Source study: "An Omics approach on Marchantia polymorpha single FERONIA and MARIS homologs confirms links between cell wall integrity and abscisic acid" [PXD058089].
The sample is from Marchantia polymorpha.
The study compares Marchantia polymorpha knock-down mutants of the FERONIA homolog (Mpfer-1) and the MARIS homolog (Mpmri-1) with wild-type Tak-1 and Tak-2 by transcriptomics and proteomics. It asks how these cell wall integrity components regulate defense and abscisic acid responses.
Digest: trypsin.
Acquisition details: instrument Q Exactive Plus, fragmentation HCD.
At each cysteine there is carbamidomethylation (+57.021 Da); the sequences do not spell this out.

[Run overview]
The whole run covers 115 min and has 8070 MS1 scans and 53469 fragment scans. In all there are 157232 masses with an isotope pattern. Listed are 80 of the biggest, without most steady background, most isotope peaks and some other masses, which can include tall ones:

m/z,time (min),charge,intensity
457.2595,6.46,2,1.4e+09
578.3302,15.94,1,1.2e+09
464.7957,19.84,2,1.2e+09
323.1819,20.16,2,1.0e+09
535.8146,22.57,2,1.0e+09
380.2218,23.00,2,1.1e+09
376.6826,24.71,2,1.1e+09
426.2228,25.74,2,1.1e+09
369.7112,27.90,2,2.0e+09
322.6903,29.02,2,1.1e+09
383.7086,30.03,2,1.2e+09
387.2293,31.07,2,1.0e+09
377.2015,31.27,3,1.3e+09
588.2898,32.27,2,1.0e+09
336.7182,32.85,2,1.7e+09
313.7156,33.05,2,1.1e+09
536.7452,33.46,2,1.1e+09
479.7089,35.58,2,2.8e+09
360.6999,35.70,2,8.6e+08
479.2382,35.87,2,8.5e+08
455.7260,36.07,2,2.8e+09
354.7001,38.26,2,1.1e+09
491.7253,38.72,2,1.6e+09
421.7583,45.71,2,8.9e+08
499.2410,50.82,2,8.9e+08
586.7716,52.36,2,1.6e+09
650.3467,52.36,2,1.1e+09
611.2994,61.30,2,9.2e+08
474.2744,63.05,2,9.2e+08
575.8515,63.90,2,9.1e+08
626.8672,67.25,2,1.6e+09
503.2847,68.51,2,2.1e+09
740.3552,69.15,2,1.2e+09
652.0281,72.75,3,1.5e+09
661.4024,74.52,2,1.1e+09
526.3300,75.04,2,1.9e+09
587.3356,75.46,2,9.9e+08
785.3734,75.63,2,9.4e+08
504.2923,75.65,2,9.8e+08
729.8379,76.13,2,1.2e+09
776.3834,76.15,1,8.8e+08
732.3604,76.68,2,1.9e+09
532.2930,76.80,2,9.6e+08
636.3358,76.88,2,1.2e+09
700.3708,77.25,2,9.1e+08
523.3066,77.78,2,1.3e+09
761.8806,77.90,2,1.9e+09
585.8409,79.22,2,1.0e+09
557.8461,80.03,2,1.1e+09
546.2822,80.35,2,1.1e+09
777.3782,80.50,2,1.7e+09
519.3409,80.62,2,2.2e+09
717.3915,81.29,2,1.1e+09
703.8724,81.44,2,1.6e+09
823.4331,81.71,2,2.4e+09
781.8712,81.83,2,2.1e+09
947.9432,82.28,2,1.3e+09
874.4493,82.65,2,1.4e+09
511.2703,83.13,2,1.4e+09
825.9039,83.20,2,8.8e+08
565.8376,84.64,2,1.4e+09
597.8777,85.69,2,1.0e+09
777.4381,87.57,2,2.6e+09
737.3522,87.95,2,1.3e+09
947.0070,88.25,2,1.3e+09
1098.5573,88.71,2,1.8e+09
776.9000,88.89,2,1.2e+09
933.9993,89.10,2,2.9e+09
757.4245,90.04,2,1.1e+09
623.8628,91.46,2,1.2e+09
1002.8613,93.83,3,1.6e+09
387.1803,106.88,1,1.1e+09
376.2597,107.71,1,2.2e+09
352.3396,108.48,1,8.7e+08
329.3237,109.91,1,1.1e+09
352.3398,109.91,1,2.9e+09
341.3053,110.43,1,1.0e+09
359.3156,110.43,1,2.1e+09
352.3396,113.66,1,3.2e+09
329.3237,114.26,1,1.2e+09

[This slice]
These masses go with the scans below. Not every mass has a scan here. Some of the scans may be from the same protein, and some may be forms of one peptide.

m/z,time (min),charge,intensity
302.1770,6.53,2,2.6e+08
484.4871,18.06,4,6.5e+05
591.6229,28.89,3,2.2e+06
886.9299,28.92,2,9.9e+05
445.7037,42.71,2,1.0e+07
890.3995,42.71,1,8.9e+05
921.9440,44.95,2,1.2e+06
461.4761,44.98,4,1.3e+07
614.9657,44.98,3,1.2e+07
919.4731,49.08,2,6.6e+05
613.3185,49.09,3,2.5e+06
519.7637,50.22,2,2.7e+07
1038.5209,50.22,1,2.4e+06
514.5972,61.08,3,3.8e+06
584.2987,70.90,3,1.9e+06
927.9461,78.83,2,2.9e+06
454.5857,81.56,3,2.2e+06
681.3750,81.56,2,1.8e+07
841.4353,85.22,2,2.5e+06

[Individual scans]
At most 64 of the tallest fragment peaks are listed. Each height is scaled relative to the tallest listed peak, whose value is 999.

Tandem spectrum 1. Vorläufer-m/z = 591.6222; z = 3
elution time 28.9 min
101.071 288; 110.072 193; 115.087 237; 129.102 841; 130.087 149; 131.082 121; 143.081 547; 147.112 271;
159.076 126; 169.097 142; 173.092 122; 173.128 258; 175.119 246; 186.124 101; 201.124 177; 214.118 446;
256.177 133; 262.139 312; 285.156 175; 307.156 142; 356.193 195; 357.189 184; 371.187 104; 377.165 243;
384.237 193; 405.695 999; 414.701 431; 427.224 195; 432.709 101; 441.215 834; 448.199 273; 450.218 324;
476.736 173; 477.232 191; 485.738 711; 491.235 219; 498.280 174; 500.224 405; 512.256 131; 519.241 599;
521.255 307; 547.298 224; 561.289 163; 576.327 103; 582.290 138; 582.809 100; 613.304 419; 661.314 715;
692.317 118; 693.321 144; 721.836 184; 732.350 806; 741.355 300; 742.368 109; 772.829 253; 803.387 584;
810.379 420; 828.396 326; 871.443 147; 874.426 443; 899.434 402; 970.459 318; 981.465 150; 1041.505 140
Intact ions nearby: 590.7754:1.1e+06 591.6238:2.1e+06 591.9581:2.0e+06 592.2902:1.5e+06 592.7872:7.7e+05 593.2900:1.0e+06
Leading candidate: RVQNDQSAAAAAAAADDK - very high, 99%
Protein: RING-type domain-containing protein (AXG93_2550s1060, A0A176VLC9)
Peak assignments:
- 101.071: imm(Q)
- 115.087: int AA-CO
- 129.102: y1-H2O
- 130.087: y1-NH3
- 131.082: int SA-CO
- 143.081: int AA
- 147.112: y1
- 159.076: int SA
- 214.118: int AAA
- 256.177: b2
- 262.139: y2
- 285.156: int AAAA
- 307.156: b5++
- 371.187: b6++
- 377.165: y3
- 384.237: b3
- 405.695: b7-H2O++
- 414.701: b7++
- 441.215: b8-H2O++
- 448.199: y4
- 450.218: b8++
- 476.736: b9-H2O++
- 485.738: b9++
- 498.280: b4
- 512.256: b10-H2O++
- 519.241: y5
- 521.255: b10++
- 613.304: b5
- 661.314: y7
- 732.350: y8
- 741.355: b6
- 803.387: y9
- 810.379: b7-H2O
- 828.396: b7
- 874.426: y10
- 899.434: b8
- 970.459: b9
- 1041.505: b10

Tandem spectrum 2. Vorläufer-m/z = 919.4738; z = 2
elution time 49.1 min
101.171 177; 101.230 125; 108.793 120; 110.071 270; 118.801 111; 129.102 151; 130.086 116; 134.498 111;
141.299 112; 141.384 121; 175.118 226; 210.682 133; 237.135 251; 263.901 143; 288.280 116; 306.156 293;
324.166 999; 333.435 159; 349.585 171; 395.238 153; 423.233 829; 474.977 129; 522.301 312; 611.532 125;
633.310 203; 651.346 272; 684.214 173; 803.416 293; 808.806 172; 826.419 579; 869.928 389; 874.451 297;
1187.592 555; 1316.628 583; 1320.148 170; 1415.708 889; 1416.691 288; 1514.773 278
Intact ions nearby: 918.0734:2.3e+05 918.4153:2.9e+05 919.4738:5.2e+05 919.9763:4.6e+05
Leading candidate: VSHVVEGQQAGLSIEER - very high, 99%
Protein: RING-type domain-containing protein (AXG93_2550s1060, A0A176VLC9)
Peak assignments:
- 110.071: imm(H)
- 175.118: y1
- 237.135: int HV
- 306.156: b3-H2O
- 324.166: b3
- 395.238: a4
- 423.233: b4
- 522.301: b5
- 633.310: y5
- 651.346: b6
- 803.416: y7
- 826.419: y15++
- 869.928: y16++
- 874.451: y8
- 1187.592: y11
- 1316.628: y12
- 1415.708: y13
- 1514.773: y14

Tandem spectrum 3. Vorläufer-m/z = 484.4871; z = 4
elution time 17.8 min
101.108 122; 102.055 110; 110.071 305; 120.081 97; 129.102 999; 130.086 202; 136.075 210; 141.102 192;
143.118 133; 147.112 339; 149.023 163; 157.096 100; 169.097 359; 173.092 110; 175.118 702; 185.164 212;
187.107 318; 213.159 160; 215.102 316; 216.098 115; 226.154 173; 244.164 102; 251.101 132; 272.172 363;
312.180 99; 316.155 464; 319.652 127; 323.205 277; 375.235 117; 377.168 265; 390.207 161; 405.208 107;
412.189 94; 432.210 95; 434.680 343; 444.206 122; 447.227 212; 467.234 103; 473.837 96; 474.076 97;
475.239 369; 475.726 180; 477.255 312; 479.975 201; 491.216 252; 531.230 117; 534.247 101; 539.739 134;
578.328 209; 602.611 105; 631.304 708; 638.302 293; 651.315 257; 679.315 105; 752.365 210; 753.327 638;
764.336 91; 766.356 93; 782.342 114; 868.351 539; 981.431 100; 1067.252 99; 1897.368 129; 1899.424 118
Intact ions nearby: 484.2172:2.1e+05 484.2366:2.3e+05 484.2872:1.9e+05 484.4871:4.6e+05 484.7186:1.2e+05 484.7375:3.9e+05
Leading candidate: KEADAHEAEPPKPETER selected as M+1 - very high, 99%
Protein: RING-type domain-containing protein (AXG93_2550s1060, A0A176VLC9)
Peak assignments:
- 101.108: a1
- 102.055: imm(E)
- 110.071: imm(H)
- 175.118: y1
- 316.155: y5++
- 323.205: int PPK
- 405.208: y3
- 444.206: b4
- 477.255: y8++
- 479.975: p-NH3++++
- 491.216: b9++
- 531.230: b10-NH3++
- 534.247: y4
- 539.739: b10++
- 602.611: y16+++
- 631.304: y5
- 981.431: b9

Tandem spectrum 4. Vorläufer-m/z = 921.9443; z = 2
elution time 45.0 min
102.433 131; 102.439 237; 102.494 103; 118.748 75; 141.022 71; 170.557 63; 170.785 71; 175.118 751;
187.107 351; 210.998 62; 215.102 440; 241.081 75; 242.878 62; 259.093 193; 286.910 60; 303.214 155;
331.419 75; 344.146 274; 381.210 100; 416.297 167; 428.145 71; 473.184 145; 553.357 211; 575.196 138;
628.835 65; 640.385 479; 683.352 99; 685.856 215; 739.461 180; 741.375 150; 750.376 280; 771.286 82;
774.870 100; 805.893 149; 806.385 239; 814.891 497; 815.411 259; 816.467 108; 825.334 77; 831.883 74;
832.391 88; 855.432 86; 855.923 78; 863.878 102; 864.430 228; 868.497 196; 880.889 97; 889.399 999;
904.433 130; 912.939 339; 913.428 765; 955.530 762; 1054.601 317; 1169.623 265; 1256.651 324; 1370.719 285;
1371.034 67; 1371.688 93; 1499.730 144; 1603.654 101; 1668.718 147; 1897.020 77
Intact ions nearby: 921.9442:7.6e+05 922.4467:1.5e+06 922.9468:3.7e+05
Leading candidate: DVEENSDVSEVSHLKR - very high, 99%
Protein: RING-type domain-containing protein (AXG93_2550s1060, A0A176VLC9)
Peak assignments:
- 175.118: y1
- 187.107: a2
- 215.102: b2
- 241.081: int EE-H2O
- 259.093: int EE
- 303.214: y2
- 344.146: b3
- 416.297: y3
- 473.184: b4
- 553.357: y4
- 628.835: y11++
- 640.385: y5
- 685.856: y12++
- 739.461: y6
- 741.375: y13-H2O++
- 750.376: y13++
- 771.286: b7-H2O
- 805.893: y14-H2O++
- 806.385: y14-NH3++
- 814.891: y14++
- 855.432: y15-H2O++
- 855.923: y15-NH3++
- 864.430: y15++
- 868.497: y7
- 912.939: p-H2O++
- 913.428: p-NH3++
- 955.530: y8
- 1054.601: y9
- 1169.623: y10
- 1256.651: y11
- 1370.719: y12
- 1499.730: y13

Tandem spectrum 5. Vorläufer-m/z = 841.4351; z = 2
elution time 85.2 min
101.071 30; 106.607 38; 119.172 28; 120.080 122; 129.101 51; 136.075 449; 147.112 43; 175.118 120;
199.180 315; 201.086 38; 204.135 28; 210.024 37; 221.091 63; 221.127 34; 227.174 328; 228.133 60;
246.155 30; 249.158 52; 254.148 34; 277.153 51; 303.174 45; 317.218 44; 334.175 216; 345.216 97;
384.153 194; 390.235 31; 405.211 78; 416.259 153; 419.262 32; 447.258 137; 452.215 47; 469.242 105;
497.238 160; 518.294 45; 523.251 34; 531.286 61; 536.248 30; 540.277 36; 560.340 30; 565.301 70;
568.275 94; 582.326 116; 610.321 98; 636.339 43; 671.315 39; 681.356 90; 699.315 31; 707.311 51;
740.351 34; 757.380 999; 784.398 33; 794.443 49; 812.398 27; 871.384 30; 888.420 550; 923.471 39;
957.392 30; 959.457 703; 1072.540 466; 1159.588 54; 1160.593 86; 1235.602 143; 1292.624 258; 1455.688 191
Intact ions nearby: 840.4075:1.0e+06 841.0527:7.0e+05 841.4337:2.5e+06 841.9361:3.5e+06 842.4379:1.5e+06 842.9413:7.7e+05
Leading candidate: ILYGYLAMPEDIQR - very high, 99%
Protein: RING-type domain-containing protein (AXG93_2550s1060, A0A176VLC9)
Peak assignments:
- 101.071: imm(Q)
- 136.075: imm(Y)
- 175.118: y1
- 199.180: a2
- 221.091: int YG
- 227.174: b2
- 249.158: int LY-CO
- 277.153: int LY
- 303.174: y2
- 334.175: int LYG
- 384.153: int YGY
- 390.235: b3
- 405.211: int GYLA
- 416.259: y3
- 419.262: a4
- 447.258: b4
- 497.238: int LYGY
- 531.286: y4
- 582.326: a5
- 610.321: b5
- 740.351: y6-NH3
- 757.380: y6
- 794.443: b7
- 888.420: y7
- 959.457: y8
- 1072.540: y9
- 1235.602: y10
- 1292.624: y11
- 1455.688: y12

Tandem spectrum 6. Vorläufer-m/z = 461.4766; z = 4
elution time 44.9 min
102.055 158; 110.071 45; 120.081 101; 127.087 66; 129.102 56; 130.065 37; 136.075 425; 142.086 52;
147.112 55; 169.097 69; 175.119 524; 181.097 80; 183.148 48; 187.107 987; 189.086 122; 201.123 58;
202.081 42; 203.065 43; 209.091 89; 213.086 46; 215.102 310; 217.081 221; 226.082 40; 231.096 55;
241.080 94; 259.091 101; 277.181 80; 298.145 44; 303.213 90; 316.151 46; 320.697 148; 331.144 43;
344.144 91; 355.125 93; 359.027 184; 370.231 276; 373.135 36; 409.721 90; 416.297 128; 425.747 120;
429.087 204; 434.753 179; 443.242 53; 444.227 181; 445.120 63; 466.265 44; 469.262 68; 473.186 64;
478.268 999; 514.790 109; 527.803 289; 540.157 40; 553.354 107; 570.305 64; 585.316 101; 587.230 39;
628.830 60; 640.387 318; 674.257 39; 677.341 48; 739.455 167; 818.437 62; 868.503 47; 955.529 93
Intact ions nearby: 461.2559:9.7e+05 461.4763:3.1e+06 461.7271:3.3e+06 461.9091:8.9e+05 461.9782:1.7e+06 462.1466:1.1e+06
Same neutral mass as scan 4, in a different charge state and at about the same time. Recurring here: scan 4's y2, y3, y4, y5, y6, y7, y8 and y11++.
Leading candidate: DVEENSDVSEVSHLKR - very high, 99%
Protein: RING-type domain-containing protein (AXG93_2550s1060, A0A176VLC9)
Peak assignments:
- 102.055: imm(E)
- 110.071: imm(H)
- 175.119: y1
- 187.107: a2
- 189.086: int SE-CO
- 202.081: int NS
- 203.065: int SD
- 215.102: b2
- 217.081: int SE
- 231.096: int EE-CO
- 241.080: int EE-H2O
- 259.091: int EE
- 277.181: y4++
- 303.213: y2
- 316.151: a3
- 320.697: y5++
- 344.144: b3
- 355.125: int EEN-H2O
- 370.231: y6++
- 373.135: int EEN
- 416.297: y3
- 425.747: y7-H2O++
- 434.753: y7++
- 469.262: y8-H2O++
- 473.186: b4
- 478.268: y8++
- 527.803: y9++
- 553.354: y4
- 585.316: y10++
- 587.230: b5
- 628.830: y11++
- 640.387: y5
- 674.257: b6
- 677.341: y12-NH3++
- 739.455: y6
- 868.503: y7
- 955.529: y8

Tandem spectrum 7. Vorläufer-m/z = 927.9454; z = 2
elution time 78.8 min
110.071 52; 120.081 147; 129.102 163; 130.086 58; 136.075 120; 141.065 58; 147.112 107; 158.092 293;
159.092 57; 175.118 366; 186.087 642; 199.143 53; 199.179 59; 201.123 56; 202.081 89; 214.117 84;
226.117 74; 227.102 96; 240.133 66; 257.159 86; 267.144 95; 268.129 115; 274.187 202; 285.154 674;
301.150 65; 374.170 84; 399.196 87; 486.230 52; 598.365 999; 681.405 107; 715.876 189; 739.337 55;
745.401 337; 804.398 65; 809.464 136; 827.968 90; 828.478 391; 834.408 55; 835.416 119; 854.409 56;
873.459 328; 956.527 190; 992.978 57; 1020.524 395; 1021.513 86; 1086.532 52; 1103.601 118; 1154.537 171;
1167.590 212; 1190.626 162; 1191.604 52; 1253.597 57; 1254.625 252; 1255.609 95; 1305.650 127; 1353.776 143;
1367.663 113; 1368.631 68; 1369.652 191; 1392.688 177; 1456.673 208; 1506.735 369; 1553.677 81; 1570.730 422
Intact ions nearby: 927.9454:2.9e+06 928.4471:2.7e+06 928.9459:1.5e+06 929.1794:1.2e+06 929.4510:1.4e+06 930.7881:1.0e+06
Leading candidate: NAVNSDSFFQM[+15.9949]PNIVR - very high, 99%
Protein: RING-type domain-containing protein (AXG93_2550s1060, A0A176VLC9)
Peak assignments:
- 120.081: imm(F)
- 158.092: a2
- 175.118: y1
- 186.087: b2
- 202.081: int NS
- 214.117: int VN
- 257.159: a3
- 267.144: b3-H2O
- 268.129: b3-NH3
- 274.187: y2
- 285.154: b3
- 301.150: int VNS
- 399.196: b4
- 486.230: b5
- 598.365: y5
- 681.405: y6-CH4SO
- 745.401: y6
- 809.464: y7-CH4SO
- 873.459: y7
- 956.527: y8-CH4SO
- 1020.524: y8
- 1103.601: y9-CH4SO
- 1167.590: y9
- 1190.626: y10-CH4SO
- 1254.625: y10
- 1305.650: y11-CH4SO
- 1369.652: y11
- 1392.688: y12-CH4SO
- 1456.673: y12
- 1506.735: y13-CH4SO
- 1570.730: y13

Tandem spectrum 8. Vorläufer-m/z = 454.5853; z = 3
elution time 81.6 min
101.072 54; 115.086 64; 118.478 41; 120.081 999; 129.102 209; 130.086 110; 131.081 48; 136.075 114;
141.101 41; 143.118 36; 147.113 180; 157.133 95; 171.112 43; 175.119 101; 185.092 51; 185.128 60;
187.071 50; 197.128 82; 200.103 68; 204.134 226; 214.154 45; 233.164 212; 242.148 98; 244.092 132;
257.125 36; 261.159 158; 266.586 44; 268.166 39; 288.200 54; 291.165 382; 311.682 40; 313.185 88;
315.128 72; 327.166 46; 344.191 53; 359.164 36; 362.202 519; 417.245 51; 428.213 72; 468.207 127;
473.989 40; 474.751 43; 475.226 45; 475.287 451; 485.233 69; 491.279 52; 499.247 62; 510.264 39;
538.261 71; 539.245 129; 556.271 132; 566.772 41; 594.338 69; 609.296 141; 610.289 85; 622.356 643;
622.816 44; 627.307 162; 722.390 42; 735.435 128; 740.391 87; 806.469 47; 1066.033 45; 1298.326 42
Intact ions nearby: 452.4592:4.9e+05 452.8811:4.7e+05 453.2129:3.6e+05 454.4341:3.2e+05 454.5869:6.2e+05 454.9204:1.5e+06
Leading candidate: QLADGAALFLASGK - very high, 99%
Protein: RING-type domain-containing protein (AXG93_2550s1060, A0A176VLC9)
Peak assignments:
- 101.072: a1
- 120.081: imm(F)
- 129.102: y1-H2O
- 130.086: y1-NH3
- 147.113: y1
- 157.133: int LA-CO
- 185.128: int LA
- 187.071: int AD
- 200.103: int GAA
- 204.134: y2
- 214.154: a2
- 233.164: int LF-CO
- 242.148: b2
- 244.092: int ADG
- 261.159: int LF
- 291.165: y3
- 311.682: y6++
- 313.185: b3
- 315.128: int ADGA
- 344.191: y4-H2O
- 362.202: y4
- 428.213: b4
- 468.207: b5-NH3
- 475.287: y5
- 485.233: b5
- 538.261: b6-H2O
- 539.245: b6-NH3
- 556.271: b6
- 609.296: b7-H2O
- 610.289: b7-NH3
- 622.356: y6
- 627.307: b7
- 722.390: b8-H2O
- 735.435: y7
- 740.391: b8
- 806.469: y8

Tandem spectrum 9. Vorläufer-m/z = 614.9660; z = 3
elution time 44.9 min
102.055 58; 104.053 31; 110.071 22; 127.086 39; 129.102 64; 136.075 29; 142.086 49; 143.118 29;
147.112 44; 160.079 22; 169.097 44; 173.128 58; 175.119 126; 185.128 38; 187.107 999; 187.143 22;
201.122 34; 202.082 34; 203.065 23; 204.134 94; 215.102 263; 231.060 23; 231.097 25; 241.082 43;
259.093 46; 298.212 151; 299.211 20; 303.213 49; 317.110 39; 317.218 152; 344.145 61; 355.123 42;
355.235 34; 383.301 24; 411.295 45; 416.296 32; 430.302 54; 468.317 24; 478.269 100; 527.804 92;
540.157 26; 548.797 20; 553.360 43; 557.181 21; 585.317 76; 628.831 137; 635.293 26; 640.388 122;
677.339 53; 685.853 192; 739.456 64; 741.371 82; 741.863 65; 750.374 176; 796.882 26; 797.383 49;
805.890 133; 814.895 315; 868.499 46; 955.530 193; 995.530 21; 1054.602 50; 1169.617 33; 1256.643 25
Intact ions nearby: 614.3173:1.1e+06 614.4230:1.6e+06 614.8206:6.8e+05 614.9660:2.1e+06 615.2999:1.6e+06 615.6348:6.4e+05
The same neutral mass as scan 6, in a different charge state and at about the same time. Recurring here: scan 6's y5, y6, y7, y8, y8++, y9++, y10++ and y11++.
Leading candidate: DVEENSDVSEVSHLKR - very high, 99%
Protein: RING-type domain-containing protein (AXG93_2550s1060, A0A176VLC9)
Peak assignments:
- 102.055: imm(E)
- 110.071: imm(H)
- 175.119: y1
- 187.107: a2
- 202.082: int NS
- 203.065: int SD
- 215.102: b2
- 231.097: int EE-CO
- 241.082: int EE-H2O
- 259.093: int EE
- 303.213: y2
- 317.110: int NSD
- 344.145: b3
- 416.296: y3
- 478.269: y8++
- 527.804: y9++
- 553.360: y4
- 585.317: y10++
- 628.831: y11++
- 640.388: y5
- 677.339: y12-NH3++
- 685.853: y12++
- 739.456: y6
- 741.371: y13-H2O++
- 741.863: y13-NH3++
- 750.374: y13++
- 805.890: y14-H2O++
- 814.895: y14++
- 868.499: y7
- 955.530: y8
- 1054.602: y9
- 1169.617: y10

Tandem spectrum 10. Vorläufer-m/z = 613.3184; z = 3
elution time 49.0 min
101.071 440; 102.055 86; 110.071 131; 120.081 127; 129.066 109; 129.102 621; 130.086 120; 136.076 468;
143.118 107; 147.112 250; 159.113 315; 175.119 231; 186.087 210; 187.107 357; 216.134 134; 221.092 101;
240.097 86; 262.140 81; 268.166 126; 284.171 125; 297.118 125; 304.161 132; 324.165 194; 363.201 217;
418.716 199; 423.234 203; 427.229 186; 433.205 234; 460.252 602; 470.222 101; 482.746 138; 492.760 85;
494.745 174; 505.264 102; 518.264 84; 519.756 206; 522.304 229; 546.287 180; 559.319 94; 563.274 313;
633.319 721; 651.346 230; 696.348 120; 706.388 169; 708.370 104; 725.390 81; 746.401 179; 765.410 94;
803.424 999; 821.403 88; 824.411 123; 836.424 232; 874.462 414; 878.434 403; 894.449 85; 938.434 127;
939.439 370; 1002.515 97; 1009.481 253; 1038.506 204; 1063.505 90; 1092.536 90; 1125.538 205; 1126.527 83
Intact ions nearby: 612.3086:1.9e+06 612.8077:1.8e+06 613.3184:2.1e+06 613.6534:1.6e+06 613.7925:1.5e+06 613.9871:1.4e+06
The same neutral mass as scan 2, in a different charge state and at about the same time. Recurring here: scan 2's b3, b4, b5, b6, y1, y5, y7 and y8.
Leading candidate: VSHVVEGQQAGLSIEER - very high, 99%
Protein: RING-type domain-containing protein (AXG93_2550s1060, A0A176VLC9)
Peak assignments:
- 101.071: imm(Q)
- 102.055: imm(E)
- 110.071: imm(H)
- 129.066: int AG
- 159.113: a2
- 175.119: y1
- 186.087: int GQ
- 187.107: b2
- 304.161: y2
- 324.165: b3
- 418.716: b8++
- 423.234: b4
- 433.205: y3
- 482.746: b9++
- 492.760: y9-H2O++
- 518.264: b10++
- 522.304: b5
- 546.287: y4
- 633.319: y5
- 651.346: b6
- 708.370: b7
- 746.401: y6
- 803.424: y7
- 836.424: b8
- 874.462: y8
- 1002.515: y9
- 1092.536: b11

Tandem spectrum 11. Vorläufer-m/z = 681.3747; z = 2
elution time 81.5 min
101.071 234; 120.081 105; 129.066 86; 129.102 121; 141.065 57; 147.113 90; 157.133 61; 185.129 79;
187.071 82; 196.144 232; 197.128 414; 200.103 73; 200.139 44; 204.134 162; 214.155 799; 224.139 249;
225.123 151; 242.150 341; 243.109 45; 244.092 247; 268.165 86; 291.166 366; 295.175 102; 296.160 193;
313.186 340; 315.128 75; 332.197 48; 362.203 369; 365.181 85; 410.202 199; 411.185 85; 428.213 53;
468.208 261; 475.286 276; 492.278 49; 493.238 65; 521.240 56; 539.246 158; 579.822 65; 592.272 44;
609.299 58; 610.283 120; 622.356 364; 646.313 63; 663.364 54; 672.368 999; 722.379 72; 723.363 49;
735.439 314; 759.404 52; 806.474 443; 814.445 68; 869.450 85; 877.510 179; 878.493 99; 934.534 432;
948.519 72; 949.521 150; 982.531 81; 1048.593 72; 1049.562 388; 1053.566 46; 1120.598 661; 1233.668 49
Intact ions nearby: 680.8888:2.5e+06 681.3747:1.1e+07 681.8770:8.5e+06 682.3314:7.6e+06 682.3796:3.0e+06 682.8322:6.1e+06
The same neutral mass as scan 8, at another charge and at about the same time. Shared peaks include that scan's y1, y2, y3, y4, y5, y6, y7 and y8.
Leading candidate: QLADGAALFLASGK - very high, 99%
Protein: RING-type domain-containing protein (AXG93_2550s1060, A0A176VLC9)
Peak assignments:
- 101.071: a1
- 120.081: imm(F)
- 129.066: int GA
- 129.102: y1-H2O
- 147.113: y1
- 157.133: int LA-CO
- 185.129: int LA
- 187.071: int AD
- 200.103: int GAA
- 204.134: y2
- 214.155: a2
- 224.139: b2-H2O
- 225.123: b2-NH3
- 242.150: b2
- 244.092: int ADG
- 291.166: y3
- 295.175: b3-H2O
- 296.160: b3-NH3
- 313.186: b3
- 315.128: int ADGA
- 332.197: int ALF
- 362.203: y4
- 410.202: b4-H2O
- 411.185: b4-NH3
- 428.213: b4
- 468.208: b5-NH3
- 475.286: y5
- 539.246: b6-NH3
- 609.299: b7-H2O
- 610.283: b7-NH3
- 622.356: y6
- 672.368: p-H2O++
- 722.379: b8-H2O
- 723.363: b8-NH3
- 735.439: y7
- 806.474: y8
- 869.450: b9-H2O
- 877.510: y9
- 934.534: y10
- 982.531: b10-H2O
- 1049.562: y11
- 1053.566: b11-H2O
- 1120.598: y12

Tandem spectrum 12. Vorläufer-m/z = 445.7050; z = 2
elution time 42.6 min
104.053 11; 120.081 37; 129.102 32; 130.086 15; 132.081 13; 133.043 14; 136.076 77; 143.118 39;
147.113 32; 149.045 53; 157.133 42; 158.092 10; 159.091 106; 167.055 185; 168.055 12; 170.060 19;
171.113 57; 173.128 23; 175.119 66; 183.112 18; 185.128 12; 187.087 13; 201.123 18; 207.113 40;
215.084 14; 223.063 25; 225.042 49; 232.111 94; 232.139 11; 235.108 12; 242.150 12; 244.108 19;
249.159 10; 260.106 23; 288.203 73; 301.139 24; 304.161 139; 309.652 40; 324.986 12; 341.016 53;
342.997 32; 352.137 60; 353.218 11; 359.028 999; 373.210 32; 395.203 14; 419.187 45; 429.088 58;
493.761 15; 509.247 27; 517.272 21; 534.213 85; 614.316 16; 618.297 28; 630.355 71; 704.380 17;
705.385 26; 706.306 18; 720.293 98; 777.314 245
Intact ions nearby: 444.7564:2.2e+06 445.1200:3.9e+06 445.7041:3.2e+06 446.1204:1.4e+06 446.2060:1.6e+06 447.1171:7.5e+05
Leading candidate: LGWDDER - very high, 99%
Protein: RING-type domain-containing protein (AXG93_2550s1060, A0A176VLC9)
Peak assignments:
- 143.118: a2
- 158.092: y1-NH3
- 159.091: imm(W)
- 171.113: b2
- 175.119: y1
- 304.161: y2
- 352.137: y5-NH3++
- 419.187: y3
- 534.213: y4
- 720.293: y5
- 777.314: y6

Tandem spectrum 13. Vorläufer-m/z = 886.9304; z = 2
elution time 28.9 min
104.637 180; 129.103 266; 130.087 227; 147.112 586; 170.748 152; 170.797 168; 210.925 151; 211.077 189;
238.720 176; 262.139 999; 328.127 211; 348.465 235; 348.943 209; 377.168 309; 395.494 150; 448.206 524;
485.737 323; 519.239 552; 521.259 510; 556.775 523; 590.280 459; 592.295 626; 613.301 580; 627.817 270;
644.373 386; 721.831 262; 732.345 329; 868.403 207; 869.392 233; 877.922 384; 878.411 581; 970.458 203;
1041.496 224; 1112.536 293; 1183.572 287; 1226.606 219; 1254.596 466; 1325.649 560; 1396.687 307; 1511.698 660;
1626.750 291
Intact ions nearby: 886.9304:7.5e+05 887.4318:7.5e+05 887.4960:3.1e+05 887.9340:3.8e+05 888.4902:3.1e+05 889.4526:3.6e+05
The same neutral mass as scan 1, in a different charge state and at about the same time. Recurring here: that scan's b10, b10++, y1, y2, y3, y4, y5 and y8.
Leading candidate: RVQNDQSAAAAAAAADDK - very high, 99%
Protein: RING-type domain-containing protein (AXG93_2550s1060, A0A176VLC9)
Peak assignments:
- 129.103: y1-H2O
- 130.087: y1-NH3
- 147.112: y1
- 262.139: y2
- 377.168: y3
- 448.206: y4
- 485.737: b9++
- 519.239: y5
- 521.259: b10++
- 556.775: b11++
- 590.280: y6
- 592.295: b12++
- 613.301: b5
- 627.817: b13++
- 732.345: y8
- 877.922: p-H2O++
- 878.411: p-NH3++
- 970.458: b9
- 1041.496: b10
- 1112.536: b11
- 1183.572: b12
- 1254.596: b13
- 1325.649: b14
- 1396.687: b15
- 1511.698: b16
- 1626.750: b17

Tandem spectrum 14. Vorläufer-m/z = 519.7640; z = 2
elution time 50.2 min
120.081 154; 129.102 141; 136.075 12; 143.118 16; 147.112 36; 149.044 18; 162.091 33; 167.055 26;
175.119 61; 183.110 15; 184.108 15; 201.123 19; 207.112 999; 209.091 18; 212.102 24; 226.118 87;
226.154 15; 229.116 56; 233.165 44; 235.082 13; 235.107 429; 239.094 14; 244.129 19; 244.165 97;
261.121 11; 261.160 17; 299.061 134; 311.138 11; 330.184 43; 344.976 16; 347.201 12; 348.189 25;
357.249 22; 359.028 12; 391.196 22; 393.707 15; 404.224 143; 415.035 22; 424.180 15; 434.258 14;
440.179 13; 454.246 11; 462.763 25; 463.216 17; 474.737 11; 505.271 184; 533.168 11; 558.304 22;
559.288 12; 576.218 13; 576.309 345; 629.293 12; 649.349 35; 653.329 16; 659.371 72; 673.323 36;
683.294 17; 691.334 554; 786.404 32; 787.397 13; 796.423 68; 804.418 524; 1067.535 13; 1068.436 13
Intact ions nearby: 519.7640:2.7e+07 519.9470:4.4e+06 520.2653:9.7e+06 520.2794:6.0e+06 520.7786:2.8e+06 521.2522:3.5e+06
Leading candidate: SFLDATGTAR - very high, 99%
Protein: RING-type domain-containing protein (AXG93_2550s1060, A0A176VLC9)
Peak assignments:
- 120.081: imm(F)
- 175.119: y1
- 201.123: int LD-CO
- 207.112: a2
- 229.116: int LD
- 233.165: int FL-CO
- 235.107: b2
- 261.160: int FL
- 347.201: y3
- 348.189: b3
- 393.707: y8-H2O++
- 404.224: y4
- 463.216: b4
- 505.271: y5
- 576.309: y6
- 673.323: y7-H2O
- 691.334: y7
- 786.404: y8-H2O
- 787.397: y8-NH3
- 804.418: y8

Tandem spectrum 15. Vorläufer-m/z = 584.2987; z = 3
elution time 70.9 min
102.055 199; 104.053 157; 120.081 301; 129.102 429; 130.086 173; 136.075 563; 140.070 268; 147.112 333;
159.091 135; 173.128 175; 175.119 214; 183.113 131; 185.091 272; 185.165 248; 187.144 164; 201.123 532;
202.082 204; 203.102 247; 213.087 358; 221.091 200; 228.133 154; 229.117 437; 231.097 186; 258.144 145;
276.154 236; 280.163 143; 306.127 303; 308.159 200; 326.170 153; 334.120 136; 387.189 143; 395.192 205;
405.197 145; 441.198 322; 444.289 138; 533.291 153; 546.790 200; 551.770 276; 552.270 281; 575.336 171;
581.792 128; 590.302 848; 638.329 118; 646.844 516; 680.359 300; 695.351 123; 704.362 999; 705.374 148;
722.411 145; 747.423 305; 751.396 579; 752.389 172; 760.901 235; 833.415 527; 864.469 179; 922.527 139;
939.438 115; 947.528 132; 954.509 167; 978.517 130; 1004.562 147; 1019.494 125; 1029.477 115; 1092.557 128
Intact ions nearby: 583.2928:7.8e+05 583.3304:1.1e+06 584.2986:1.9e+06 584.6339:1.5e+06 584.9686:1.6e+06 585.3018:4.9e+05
Leading candidate: ETLDLSNNLAFKEEK - very high, 99%
Protein: RING-type domain-containing protein (AXG93_2550s1060, A0A176VLC9)
Peak assignments:
- 102.055: a1
- 120.081: imm(F)
- 129.102: y1-H2O
- 130.086: y1-NH3
- 147.112: y1
- 173.128: int LS-CO
- 183.113: int LS-H2O
- 201.123: int LS
- 202.082: int SN
- 203.102: y3++
- 213.087: b2-H2O
- 228.133: int NL
- 229.117: int LD
- 231.097: b2
- 258.144: y2-H2O
- 276.154: y2
- 326.170: b3-H2O
- 387.189: y3-H2O
- 405.197: y3
- 441.198: b4-H2O
- 533.291: y4
- 546.790: y9++
- 581.792: y10-NH3++
- 590.302: y10++
- 638.329: y11-NH3++
- 646.844: y11++
- 680.359: y5
- 695.351: y12-H2O++
- 704.362: y12++
- 751.396: y6
- 752.389: y13-NH3++
- 760.901: y13++
- 978.517: y8
- 1092.557: y9

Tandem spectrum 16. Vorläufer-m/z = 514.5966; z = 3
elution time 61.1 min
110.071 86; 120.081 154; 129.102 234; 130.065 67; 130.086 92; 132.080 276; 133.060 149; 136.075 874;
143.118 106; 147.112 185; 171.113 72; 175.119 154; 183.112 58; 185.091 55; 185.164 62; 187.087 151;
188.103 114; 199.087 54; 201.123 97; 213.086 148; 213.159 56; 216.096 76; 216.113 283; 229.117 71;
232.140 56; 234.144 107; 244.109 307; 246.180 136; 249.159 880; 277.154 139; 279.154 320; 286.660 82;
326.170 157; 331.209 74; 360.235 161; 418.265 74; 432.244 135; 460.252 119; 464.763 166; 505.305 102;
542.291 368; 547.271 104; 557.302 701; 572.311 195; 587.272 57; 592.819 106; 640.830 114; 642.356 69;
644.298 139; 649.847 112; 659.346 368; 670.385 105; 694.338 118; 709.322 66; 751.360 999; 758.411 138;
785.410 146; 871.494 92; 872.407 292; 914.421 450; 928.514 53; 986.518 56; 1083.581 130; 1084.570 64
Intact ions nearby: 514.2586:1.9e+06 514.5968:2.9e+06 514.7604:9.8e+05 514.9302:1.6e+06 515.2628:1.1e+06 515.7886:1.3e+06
Leading candidate: GWNTPDLVSPDGKR - very high, 99%
Protein: RING-type domain-containing protein (AXG93_2550s1060, A0A176VLC9)
Peak assignments:
- 175.119: y1
- 216.113: a2
- 244.109: b2
- 286.660: y5++
- 326.170: int PDL
- 360.235: y3
- 542.291: y10++
- 572.311: y5
- 592.819: y11++
- 640.830: y12-H2O++
- 649.847: y12++
- 659.346: y6
- 758.411: y7
- 871.494: y8
- 986.518: y9
- 1083.581: y10

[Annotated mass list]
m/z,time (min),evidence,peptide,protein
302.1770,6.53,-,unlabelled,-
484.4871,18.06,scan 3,KEADAHEAEPPKPETER selected as M+1,RING-type domain-containing protein (A0A176VLC9)
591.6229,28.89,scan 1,RVQNDQSAAAAAAAADDK,RING-type domain-containing protein (A0A176VLC9)
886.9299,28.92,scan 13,RVQNDQSAAAAAAAADDK,RING-type domain-containing protein (A0A176VLC9)
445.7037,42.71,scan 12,LGWDDER,RING-type domain-containing protein (A0A176VLC9)
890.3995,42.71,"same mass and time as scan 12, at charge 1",LGWDDER,RING-type domain-containing protein (A0A176VLC9)
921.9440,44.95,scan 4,DVEENSDVSEVSHLKR,RING-type domain-containing protein (A0A176VLC9)
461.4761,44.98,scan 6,DVEENSDVSEVSHLKR,RING-type domain-containing protein (A0A176VLC9)
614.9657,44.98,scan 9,DVEENSDVSEVSHLKR,RING-type domain-containing protein (A0A176VLC9)
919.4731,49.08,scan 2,VSHVVEGQQAGLSIEER,RING-type domain-containing protein (A0A176VLC9)
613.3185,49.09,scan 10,VSHVVEGQQAGLSIEER,RING-type domain-containing protein (A0A176VLC9)
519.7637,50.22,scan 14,SFLDATGTAR,RING-type domain-containing protein (A0A176VLC9)
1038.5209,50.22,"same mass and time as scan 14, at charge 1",SFLDATGTAR,RING-type domain-containing protein (A0A176VLC9)
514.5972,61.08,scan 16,GWNTPDLVSPDGKR,RING-type domain-containing protein (A0A176VLC9)
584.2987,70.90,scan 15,ETLDLSNNLAFKEEK,RING-type domain-containing protein (A0A176VLC9)
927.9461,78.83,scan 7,NAVNSDSFFQM[+15.9949]PNIVR,RING-type domain-containing protein (A0A176VLC9)
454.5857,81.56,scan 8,QLADGAALFLASGK,RING-type domain-containing protein (A0A176VLC9)
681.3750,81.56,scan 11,QLADGAALFLASGK,RING-type domain-containing protein (A0A176VLC9)
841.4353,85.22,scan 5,ILYGYLAMPEDIQR,RING-type domain-containing protein (A0A176VLC9)

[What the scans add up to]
- Scans 1, 2, 3, 4, 5, 6, 7, 8, 9, 10, 11, 12, 13, 14, 15 and 16: 11 peptides of RING-type domain-containing protein (AXG93_2550s1060, A0A176VLC9). These scans cover residues 112-121, 155-171, 204-217, 264-280, 286-301, 324-338, 395-410, 428-445, 460-466 and 551-578 of its 899 residues.